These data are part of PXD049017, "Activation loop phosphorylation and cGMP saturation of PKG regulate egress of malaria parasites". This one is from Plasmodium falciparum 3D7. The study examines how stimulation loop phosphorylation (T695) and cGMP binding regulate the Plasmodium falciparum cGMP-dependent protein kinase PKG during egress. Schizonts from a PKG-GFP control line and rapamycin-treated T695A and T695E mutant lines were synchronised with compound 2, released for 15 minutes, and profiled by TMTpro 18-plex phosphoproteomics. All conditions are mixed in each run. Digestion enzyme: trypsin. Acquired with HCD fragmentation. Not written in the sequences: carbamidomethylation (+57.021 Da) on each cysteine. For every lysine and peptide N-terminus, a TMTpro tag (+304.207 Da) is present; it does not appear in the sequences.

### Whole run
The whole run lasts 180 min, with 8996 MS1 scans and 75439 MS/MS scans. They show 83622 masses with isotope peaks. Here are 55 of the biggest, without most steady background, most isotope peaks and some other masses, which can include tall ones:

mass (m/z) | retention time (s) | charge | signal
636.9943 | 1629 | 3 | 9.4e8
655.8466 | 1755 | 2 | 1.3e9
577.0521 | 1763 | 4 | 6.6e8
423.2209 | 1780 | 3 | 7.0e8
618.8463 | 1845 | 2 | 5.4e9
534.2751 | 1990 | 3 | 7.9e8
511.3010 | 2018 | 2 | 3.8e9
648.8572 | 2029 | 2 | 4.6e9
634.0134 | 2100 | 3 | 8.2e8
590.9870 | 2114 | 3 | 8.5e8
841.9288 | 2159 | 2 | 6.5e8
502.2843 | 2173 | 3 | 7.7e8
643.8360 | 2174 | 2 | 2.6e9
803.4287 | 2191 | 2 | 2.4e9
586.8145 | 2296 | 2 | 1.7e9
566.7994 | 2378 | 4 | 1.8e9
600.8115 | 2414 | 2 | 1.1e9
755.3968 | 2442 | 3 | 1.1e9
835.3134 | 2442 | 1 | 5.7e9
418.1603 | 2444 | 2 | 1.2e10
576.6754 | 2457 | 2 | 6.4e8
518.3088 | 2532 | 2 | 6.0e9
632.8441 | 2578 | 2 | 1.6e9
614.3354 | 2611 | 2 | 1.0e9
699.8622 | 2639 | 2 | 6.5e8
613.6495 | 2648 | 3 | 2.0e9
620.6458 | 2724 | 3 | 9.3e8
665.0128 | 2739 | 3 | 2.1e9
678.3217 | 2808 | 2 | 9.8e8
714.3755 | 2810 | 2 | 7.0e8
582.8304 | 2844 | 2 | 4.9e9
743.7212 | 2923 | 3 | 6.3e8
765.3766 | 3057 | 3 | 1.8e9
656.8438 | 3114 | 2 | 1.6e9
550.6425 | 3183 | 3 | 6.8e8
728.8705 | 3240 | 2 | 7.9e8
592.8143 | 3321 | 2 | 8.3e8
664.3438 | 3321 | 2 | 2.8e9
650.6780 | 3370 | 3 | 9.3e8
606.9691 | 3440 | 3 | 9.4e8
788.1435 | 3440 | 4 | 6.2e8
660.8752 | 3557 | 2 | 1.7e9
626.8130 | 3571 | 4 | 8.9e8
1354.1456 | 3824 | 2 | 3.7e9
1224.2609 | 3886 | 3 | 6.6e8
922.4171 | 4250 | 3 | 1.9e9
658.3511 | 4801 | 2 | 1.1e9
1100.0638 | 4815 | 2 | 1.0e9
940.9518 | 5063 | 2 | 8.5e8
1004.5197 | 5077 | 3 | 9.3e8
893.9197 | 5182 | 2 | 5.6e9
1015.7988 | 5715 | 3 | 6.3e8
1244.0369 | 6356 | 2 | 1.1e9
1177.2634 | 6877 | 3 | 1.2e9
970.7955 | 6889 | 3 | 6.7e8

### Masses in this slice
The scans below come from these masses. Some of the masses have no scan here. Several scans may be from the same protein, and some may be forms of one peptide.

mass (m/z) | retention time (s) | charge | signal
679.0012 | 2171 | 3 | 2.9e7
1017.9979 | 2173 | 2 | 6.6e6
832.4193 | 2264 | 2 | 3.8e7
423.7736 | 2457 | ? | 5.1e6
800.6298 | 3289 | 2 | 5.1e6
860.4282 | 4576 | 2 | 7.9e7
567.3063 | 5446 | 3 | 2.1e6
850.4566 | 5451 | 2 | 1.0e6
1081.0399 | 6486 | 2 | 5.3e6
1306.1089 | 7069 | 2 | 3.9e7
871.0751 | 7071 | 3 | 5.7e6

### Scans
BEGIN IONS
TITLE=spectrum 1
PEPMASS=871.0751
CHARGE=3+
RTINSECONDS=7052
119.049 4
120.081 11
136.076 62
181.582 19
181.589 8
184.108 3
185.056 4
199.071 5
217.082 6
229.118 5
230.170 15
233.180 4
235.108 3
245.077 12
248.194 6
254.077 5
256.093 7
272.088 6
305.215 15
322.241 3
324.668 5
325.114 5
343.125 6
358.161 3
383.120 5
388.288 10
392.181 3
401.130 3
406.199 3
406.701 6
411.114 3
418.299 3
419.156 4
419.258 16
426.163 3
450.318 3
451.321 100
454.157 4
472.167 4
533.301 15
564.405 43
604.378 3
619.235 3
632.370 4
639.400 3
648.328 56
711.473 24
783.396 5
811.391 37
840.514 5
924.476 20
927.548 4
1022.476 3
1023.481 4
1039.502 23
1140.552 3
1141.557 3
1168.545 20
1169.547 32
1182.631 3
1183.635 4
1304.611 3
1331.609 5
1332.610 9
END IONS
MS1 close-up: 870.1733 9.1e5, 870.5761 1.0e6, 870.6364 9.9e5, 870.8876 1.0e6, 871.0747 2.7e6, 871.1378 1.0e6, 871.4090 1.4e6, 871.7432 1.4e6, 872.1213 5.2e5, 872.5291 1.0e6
Ion assignments: 451.321 y(1) +K, 564.405 y(2) +L, 711.473 y(3) +F, 840.514 y(4) +E, 927.548 y(5) +S, 419.258 b(1) +N, 533.301 b(2) +N, 648.328 b(3) +D, 811.391 b(4) +Y, 924.476 b(5) +L, 1039.502 b(6) +D, 1168.545 b(7) +E, 1331.609 b(8) +Y, 1182.631 y(8)-H3PO4, 1022.476 b(6)-NH3, 783.396 a(4), 1140.552 a(7), 199.071 internal-SE-H2O, 217.082 internal-SE, 229.118 internal-LD, 235.108 internal-YA, 245.077 internal-DE, 358.161 internal-LDE, 392.181 internal-DYL, 120.081 imm(F), 136.076 imm(Y), 305.215 tag ion, 1023.481 b(6)-NH3 M+1, 1141.557 a(7) M+1, 1183.635 y(8)-H3PO4 M+1
Best hit: NNDYLDEYAS[Phospho]DSEFLK - fairly high, 95%
From: NE-rich protein (PF3D7_0723800, Q8IBL5)

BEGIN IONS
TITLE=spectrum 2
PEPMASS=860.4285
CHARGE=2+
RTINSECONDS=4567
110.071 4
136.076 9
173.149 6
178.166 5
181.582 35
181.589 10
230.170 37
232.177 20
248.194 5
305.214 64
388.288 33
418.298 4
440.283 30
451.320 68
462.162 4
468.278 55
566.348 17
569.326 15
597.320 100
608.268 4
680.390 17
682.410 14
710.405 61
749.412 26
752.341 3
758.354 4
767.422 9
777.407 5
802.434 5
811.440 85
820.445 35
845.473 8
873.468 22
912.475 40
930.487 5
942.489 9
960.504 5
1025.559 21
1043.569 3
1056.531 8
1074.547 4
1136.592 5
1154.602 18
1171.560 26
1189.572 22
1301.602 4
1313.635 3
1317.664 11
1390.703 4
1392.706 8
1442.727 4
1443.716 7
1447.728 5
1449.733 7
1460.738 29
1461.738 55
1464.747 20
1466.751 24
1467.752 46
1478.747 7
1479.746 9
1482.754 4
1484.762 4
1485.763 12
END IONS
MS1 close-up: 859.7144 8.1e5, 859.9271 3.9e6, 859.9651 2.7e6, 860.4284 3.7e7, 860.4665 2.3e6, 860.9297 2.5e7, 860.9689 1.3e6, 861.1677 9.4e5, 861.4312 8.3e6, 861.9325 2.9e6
Ion assignments: 451.320 y(1) +K, 566.348 y(2) +D, 680.390 y(3) +N, 468.278 b(1) +Y, 597.320 b(2) +E, 710.405 b(3) +L, 873.468 b(4) +Y, 749.412 y(4)-H3PO4, 912.475 y(5)-H3PO4, 1025.559 y(6)-H3PO4, 1154.602 y(7)-H3PO4, 942.489 b(5)-H3PO4, 1056.531 b(6)-H3PO4, 1171.560 b(7)-H3PO4, 440.283 a(1), 569.326 a(2), 682.410 a(3), 845.473 a(4), 811.440 prec-H3PO4(2+), 136.076 imm(Y), 305.214 tag ion
Best hit: YELYS[Phospho]NDK - high, 99%
From: NE-rich protein (PF3D7_0723800, Q8IBL5)

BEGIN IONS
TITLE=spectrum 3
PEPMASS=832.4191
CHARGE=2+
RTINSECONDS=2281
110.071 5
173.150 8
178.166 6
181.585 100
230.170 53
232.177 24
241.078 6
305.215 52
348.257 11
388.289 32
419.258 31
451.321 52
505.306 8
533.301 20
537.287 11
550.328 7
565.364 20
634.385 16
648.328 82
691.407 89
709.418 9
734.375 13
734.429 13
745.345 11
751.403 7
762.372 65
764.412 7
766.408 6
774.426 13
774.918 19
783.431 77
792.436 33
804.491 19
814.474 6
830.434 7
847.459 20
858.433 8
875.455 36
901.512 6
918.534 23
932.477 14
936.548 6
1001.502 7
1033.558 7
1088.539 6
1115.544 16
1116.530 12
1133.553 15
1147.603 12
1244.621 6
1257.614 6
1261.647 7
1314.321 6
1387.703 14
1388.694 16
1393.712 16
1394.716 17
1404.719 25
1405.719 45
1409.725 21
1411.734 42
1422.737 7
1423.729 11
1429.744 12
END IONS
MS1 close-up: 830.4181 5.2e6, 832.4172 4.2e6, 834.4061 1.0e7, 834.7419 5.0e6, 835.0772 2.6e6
Ion assignments: 451.321 y(1) +K, 565.364 y(2) +N, 419.258 b(1) +N, 533.301 b(2) +N, 648.328 b(3) +D, 762.372 b(4) +N, 875.455 b(5) +I, 932.477 b(6) +G, 634.385 y(3)-H3PO4, 691.407 y(4)-H3PO4, 804.491 y(5)-H3PO4, 918.534 y(6)-H3PO4, 1033.558 y(7)-H3PO4, 1147.603 y(8)-H3PO4, 745.345 b(4)-NH3, 858.433 b(5)-NH3, 1001.502 b(7)-H3PO4, 1115.544 b(8)-H3PO4, 505.306 a(2), 734.375 a(4), 847.459 a(5), 783.431 prec-H3PO4(2+), 305.215 tag ion
Best hit: NNDNIGS[Phospho]NK - high, 99%
From: NE-rich protein (PF3D7_0723800, Q8IBL5)

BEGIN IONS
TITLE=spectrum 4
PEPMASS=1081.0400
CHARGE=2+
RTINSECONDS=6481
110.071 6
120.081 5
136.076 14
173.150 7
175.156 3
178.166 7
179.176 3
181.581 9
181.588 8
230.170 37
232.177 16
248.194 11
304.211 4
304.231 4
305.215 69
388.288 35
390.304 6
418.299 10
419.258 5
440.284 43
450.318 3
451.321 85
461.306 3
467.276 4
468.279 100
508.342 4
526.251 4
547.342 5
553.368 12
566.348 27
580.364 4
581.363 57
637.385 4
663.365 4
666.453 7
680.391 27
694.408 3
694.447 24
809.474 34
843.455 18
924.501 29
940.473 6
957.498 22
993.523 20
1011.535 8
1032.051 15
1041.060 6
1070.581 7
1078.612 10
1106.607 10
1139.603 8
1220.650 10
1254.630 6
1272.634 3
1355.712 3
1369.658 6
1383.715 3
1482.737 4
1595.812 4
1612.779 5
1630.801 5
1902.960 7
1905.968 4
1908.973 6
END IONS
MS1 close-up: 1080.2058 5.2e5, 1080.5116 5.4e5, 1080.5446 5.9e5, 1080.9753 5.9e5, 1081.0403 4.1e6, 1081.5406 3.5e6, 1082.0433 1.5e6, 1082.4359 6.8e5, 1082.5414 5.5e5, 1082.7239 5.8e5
Ion assignments: 451.321 y(1) +K, 566.348 y(2) +D, 680.391 y(3) +N, 843.455 y(4) +Y, 957.498 y(5) +N, 1070.581 y(6) +I, 468.279 b(1) +Y, 581.363 b(2) +L, 694.447 b(3) +L, 809.474 b(4) +D, 924.501 b(5) +D, 663.365 y(3)-NH3, 940.473 y(5)-NH3, 1139.603 y(7)-H3PO4, 1254.630 y(8)-H3PO4, 1369.658 y(9)-H3PO4, 1482.737 y(10)-H3PO4, 993.523 b(6)-H3PO4, 1106.607 b(7)-H3PO4, 1220.650 b(8)-H3PO4, 1383.715 b(9)-H3PO4, 1612.779 b(11)-H3PO4, 440.284 a(1), 553.368 a(2), 666.453 a(3), 1032.051 prec-H3PO4(2+), 136.076 imm(Y), 305.215 tag ion
Best hit: YLLDDS[Phospho]INYNDK - high, 99%
From: NE-rich protein (PF3D7_0723800, Q8IBL5)

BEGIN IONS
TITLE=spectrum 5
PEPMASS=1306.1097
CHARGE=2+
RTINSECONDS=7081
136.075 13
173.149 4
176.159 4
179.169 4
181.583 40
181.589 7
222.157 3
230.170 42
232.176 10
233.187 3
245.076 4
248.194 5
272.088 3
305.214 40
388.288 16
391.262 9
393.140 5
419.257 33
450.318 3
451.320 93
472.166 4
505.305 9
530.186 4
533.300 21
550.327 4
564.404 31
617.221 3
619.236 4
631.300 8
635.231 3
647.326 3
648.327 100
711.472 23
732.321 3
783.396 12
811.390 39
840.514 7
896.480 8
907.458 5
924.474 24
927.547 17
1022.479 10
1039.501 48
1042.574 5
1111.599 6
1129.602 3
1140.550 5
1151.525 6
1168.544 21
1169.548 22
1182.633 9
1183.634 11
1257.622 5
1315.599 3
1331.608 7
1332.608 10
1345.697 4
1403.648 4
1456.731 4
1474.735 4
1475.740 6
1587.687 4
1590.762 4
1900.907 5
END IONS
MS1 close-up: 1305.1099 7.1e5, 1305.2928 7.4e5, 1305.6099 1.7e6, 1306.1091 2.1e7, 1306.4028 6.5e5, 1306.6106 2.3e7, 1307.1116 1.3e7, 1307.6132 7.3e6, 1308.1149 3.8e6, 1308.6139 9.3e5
The same neutral mass as scan 1, in a different charge state and at about the same time. Recurring here: scan 1's b(6), b(7), b(8), y(1), y(2), y(3), y(4) and y(5).
Ion assignments: 451.320 y(1) +K, 564.404 y(2) +L, 711.472 y(3) +F, 840.514 y(4) +E, 927.547 y(5) +S, 1042.574 y(6) +D, 419.257 b(1) +N, 533.300 b(2) +N, 648.327 b(3) +D, 811.390 b(4) +Y, 924.474 b(5) +L, 1039.501 b(6) +D, 1168.544 b(7) +E, 1331.608 b(8) +Y, 1111.599 y(7)-H3PO4, 1182.633 y(8)-H3PO4, 1345.697 y(9)-H3PO4, 1474.735 y(10)-H3PO4, 631.300 b(3)-NH3, 1022.479 b(6)-NH3, 1151.525 b(7)-NH3, 391.262 a(1), 505.305 a(2), 783.396 a(4), 896.480 a(5), 1140.550 a(7), 245.076 internal-DE, 393.140 internal-NDY, 136.075 imm(Y), 305.214 tag ion, 1169.548 b(7) M+1, 1183.634 y(8)-H3PO4 M+1, 1332.608 b(8) M+1
Best hit: NNDYLDEYAS[Phospho]DSEFLK - high, 99%
From: NE-rich protein (PF3D7_0723800, Q8IBL5)

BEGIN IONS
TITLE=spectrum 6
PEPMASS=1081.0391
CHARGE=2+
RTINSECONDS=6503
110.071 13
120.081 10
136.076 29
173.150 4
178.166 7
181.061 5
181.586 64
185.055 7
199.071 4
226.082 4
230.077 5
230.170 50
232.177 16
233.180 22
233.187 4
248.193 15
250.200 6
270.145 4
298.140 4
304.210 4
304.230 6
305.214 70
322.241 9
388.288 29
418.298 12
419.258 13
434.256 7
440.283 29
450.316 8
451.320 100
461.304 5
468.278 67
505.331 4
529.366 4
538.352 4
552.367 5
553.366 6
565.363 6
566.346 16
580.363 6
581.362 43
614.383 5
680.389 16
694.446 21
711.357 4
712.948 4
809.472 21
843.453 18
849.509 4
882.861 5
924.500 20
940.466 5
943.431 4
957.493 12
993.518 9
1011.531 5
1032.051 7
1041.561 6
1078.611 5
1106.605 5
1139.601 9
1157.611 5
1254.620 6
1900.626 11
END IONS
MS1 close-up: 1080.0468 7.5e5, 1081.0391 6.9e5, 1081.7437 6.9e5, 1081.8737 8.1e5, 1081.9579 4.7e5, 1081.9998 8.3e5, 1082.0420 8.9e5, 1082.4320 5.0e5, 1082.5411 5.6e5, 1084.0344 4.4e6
The same precursor as scan 4 and at about the same time. Shared peaks include scan 4's b(3), b(4), b(5), y(1), y(2), y(3), y(4) and y(5).
Ion assignments: 451.320 y(1) +K, 566.346 y(2) +D, 680.389 y(3) +N, 843.453 y(4) +Y, 957.493 y(5) +N, 468.278 b(1) +Y, 581.362 b(2) +L, 694.446 b(3) +L, 809.472 b(4) +D, 924.500 b(5) +D, 940.466 y(5)-NH3, 1139.601 y(7)-H3PO4, 1254.620 y(8)-H3PO4, 993.518 b(6)-H3PO4, 1106.605 b(7)-H3PO4, 440.283 a(1), 553.366 a(2), 1032.051 prec-H3PO4(2+), 230.077 internal-ND, 136.076 imm(Y), 305.214 tag ion
Best hit: YLLDDS[Phospho]INYNDK - high, 99%
From: NE-rich protein (PF3D7_0723800, Q8IBL5)

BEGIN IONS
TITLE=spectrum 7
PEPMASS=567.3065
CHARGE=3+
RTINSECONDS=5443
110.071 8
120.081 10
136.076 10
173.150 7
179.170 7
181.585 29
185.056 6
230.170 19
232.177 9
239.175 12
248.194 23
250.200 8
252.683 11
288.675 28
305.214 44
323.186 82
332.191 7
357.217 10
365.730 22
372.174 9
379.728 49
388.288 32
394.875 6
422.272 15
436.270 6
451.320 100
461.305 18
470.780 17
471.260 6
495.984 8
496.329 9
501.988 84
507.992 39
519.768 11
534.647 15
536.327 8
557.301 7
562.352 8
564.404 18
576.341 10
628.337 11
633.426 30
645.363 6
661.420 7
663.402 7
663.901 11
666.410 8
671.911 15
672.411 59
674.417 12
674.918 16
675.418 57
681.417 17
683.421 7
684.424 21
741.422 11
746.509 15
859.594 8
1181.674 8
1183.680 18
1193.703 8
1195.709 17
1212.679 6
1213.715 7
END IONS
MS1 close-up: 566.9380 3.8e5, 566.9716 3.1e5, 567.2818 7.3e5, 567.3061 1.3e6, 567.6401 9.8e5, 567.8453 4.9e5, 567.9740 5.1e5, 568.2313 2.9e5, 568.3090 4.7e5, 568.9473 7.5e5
Ion assignments: 451.320 y(1) +K, 564.404 y(2) +L, 576.341 b(2) +RD, 288.675 b(2)(2+), 372.174 b(3)(2+) +S[Phospho], 633.426 y(3)-H3PO4, 746.509 y(4)-H3PO4, 859.594 y(5)-H3PO4, 470.780 y(5)-NH3(2+), 645.363 b(3)-H3PO4, 323.186 b(3)-H3PO4(2+), 379.728 b(4)-H3PO4(2+), 436.270 b(5)-H3PO4(2+), 519.768 b(6)-H3PO4(2+), 534.647 prec-H3PO4(3+), 305.214 tag ion
Best hit: RDS[Phospho]LLS[Phospho]LK - fairly high, 95%
From: NE-rich protein (PF3D7_0723800, Q8IBL5)

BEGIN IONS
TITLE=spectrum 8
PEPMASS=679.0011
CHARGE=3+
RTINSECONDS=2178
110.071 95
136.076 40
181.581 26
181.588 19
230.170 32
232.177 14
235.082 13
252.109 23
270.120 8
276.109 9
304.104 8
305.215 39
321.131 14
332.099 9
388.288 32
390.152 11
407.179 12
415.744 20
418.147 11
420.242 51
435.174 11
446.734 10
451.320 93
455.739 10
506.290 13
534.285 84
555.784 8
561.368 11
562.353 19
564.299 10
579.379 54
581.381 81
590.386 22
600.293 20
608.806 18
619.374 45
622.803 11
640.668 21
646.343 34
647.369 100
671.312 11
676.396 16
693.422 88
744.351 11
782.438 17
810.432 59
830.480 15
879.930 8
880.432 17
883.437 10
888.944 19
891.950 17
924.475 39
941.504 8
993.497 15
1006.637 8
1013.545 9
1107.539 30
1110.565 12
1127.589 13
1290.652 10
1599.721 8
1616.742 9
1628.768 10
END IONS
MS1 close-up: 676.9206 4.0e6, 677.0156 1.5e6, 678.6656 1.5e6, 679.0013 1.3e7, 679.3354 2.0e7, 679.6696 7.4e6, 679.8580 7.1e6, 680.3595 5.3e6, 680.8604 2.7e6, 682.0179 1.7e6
Ion assignments: 451.320 y(1) +K, 579.379 y(2) +Q, 693.422 y(3) +N, 830.480 y(4) +H, 415.744 y(4)(2+), 420.242 b(1) +D, 534.285 b(2) +N, 647.369 b(3) +I, 810.432 b(4) +Y, 924.475 b(5) +N, 561.368 y(2)-H2O, 562.353 y(2)-NH3, 676.396 y(3)-NH3, 1013.545 y(6)-H3PO4, 1127.589 y(7)-H3PO4, 564.299 y(7)-H3PO4(2+), 1290.652 y(8)-H3PO4, 993.497 b(6)-H3PO4, 1107.539 b(7)-H3PO4, 622.803 b(8)-H3PO4(2+), 506.290 a(2), 619.374 a(3), 782.438 a(4), 646.343 prec-H3PO4(3+), 252.109 internal-NH, 110.071 imm(H), 136.076 imm(Y), 305.215 tag ion
Best hit: DNIYNS[Phospho]NHNQK - high, 99%
From: NE-rich protein (PF3D7_0723800, Q8IBL5)

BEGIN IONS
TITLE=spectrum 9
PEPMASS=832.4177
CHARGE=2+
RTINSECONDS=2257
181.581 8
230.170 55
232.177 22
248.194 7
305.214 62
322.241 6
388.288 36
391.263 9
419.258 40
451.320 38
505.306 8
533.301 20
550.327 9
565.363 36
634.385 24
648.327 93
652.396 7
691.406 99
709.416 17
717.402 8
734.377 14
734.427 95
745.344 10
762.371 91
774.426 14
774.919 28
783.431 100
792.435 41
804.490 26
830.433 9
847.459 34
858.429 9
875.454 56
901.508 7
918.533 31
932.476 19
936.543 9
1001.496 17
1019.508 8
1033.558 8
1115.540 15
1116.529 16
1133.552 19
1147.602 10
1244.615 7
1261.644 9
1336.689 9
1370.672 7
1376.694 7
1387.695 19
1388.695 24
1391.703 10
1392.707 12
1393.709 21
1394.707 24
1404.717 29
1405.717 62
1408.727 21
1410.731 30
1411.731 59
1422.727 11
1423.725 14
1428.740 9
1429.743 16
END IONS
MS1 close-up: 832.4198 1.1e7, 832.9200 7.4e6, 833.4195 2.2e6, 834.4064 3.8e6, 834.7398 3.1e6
The same precursor as scan 3 and at about the same time. Recurring here: that scan's b(1), b(2), b(3), b(4), b(5), b(6), y(1) and y(2).
Ion assignments: 451.320 y(1) +K, 565.363 y(2) +N, 419.258 b(1) +N, 533.301 b(2) +N, 648.327 b(3) +D, 762.371 b(4) +N, 875.454 b(5) +I, 932.476 b(6) +G, 634.385 y(3)-H3PO4, 691.406 y(4)-H3PO4, 804.490 y(5)-H3PO4, 918.533 y(6)-H3PO4, 1033.558 y(7)-H3PO4, 1147.602 y(8)-H3PO4, 745.344 b(4)-NH3, 858.429 b(5)-NH3, 1001.496 b(7)-H3PO4, 1115.540 b(8)-H3PO4, 391.263 a(1), 505.306 a(2), 734.377 a(4), 847.459 a(5), 783.431 prec-H3PO4(2+), 305.214 tag ion
Best hit: NNDNIGS[Phospho]NK - high, 99%
From: NE-rich protein (PF3D7_0723800, Q8IBL5)

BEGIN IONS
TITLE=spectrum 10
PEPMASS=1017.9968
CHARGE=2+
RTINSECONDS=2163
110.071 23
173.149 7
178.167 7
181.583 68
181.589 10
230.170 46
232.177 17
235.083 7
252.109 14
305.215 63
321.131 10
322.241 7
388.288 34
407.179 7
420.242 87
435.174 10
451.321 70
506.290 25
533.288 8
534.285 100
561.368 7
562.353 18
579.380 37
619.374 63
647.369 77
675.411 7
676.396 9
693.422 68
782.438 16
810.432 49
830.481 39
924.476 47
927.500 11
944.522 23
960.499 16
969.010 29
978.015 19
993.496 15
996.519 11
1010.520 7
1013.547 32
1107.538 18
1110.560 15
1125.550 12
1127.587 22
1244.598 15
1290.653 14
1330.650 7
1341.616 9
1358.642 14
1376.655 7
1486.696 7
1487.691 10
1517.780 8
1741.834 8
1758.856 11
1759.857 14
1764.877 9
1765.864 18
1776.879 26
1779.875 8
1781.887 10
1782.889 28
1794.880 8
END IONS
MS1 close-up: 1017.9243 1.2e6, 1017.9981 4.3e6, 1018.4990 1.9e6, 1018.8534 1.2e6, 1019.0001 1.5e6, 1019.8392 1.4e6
Same neutral mass as scan 8, in a different charge state and at about the same time. Recurring here: scan 8's b(2), b(3), b(4), b(5), y(1), y(2), y(3) and y(4).
Ion assignments: 451.321 y(1) +K, 579.380 y(2) +Q, 693.422 y(3) +N, 830.481 y(4) +H, 944.522 y(5) +N, 420.242 b(1) +D, 534.285 b(2) +N, 647.369 b(3) +I, 810.432 b(4) +Y, 924.476 b(5) +N, 561.368 y(2)-H2O, 562.353 y(2)-NH3, 675.411 y(3)-H2O, 676.396 y(3)-NH3, 927.500 y(5)-NH3, 1013.547 y(6)-H3PO4, 1127.587 y(7)-H3PO4, 1290.653 y(8)-H3PO4, 1517.780 y(10)-H3PO4, 993.496 b(6)-H3PO4, 1107.538 b(7)-H3PO4, 1244.598 b(8)-H3PO4, 1358.642 b(9)-H3PO4, 1486.696 b(10)-H3PO4, 506.290 a(2), 619.374 a(3), 782.438 a(4), 969.010 prec-H3PO4(2+), 252.109 internal-NH, 110.071 imm(H), 305.215 tag ion, 1487.691 b(10)-H3PO4 M+1
Best hit: DNIYNS[Phospho]NHNQK - high, 99%
From: NE-rich protein (PF3D7_0723800, Q8IBL5)

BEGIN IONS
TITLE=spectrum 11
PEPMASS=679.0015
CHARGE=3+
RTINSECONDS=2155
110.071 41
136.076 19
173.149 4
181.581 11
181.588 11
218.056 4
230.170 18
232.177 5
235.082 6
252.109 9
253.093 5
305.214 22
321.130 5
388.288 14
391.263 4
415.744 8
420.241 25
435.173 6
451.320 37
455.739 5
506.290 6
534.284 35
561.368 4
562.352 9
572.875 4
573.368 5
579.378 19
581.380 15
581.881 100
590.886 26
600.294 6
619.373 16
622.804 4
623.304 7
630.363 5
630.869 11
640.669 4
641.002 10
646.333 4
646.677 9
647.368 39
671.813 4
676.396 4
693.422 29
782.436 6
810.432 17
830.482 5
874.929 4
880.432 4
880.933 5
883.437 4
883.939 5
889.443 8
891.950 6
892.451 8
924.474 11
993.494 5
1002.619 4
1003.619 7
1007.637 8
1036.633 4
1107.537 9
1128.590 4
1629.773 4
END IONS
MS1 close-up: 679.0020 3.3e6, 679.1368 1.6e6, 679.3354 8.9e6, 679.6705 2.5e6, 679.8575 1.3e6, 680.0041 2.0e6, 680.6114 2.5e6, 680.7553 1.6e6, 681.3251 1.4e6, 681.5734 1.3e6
The same precursor as scan 8 and at about the same time. The peaks in common include that scan's b(3), b(4), b(5), y(1), y(2), y(3), y(4) and y(4)(2+).
Ion assignments: 451.320 y(1) +K, 579.378 y(2) +Q, 693.422 y(3) +N, 830.482 y(4) +H, 415.744 y(4)(2+), 420.241 b(1) +D, 534.284 b(2) +N, 647.368 b(3) +I, 810.432 b(4) +Y, 924.474 b(5) +N, 561.368 y(2)-H2O, 562.352 y(2)-NH3, 676.396 y(3)-NH3, 993.494 b(6)-H3PO4, 1107.537 b(7)-H3PO4, 622.804 b(8)-H3PO4(2+), 506.290 a(2), 619.373 a(3), 782.436 a(4), 252.109 internal-NH, 110.071 imm(H), 136.076 imm(Y), 305.214 tag ion
Best hit: DNIYNS[Phospho]NHNQK - high, 99%
From: NE-rich protein (PF3D7_0723800, Q8IBL5)

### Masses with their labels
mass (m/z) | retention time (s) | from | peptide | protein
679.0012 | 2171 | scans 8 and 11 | DNIYNS[Phospho]NHNQK | NE-rich protein (Q8IBL5)
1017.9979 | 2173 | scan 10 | DNIYNS[Phospho]NHNQK | NE-rich protein (Q8IBL5)
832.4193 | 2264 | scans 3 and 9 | NNDNIGS[Phospho]NK | NE-rich protein (Q8IBL5)
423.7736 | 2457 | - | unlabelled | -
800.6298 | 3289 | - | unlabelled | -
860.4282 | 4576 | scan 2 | YELYS[Phospho]NDK | NE-rich protein (Q8IBL5)
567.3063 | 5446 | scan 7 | RDS[Phospho]LLS[Phospho]LK | NE-rich protein (Q8IBL5)
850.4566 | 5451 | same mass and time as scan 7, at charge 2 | RDS[Phospho]LLS[Phospho]LK | NE-rich protein (Q8IBL5)
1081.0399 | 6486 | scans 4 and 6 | YLLDDS[Phospho]INYNDK | NE-rich protein (Q8IBL5)
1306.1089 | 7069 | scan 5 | NNDYLDEYAS[Phospho]DSEFLK | NE-rich protein (Q8IBL5)
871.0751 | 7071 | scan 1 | NNDYLDEYAS[Phospho]DSEFLK | NE-rich protein (Q8IBL5)

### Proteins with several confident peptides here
- Scans 1, 2, 3, 4, 5, 6, 7, 8, 9, 10 and 11: 6 peptides of NE-rich protein (PF3D7_0723800, Q8IBL5). These scans cover residues 99-107, 193-200, 224-231, 283-293 and 358-385 of its 2190 residues.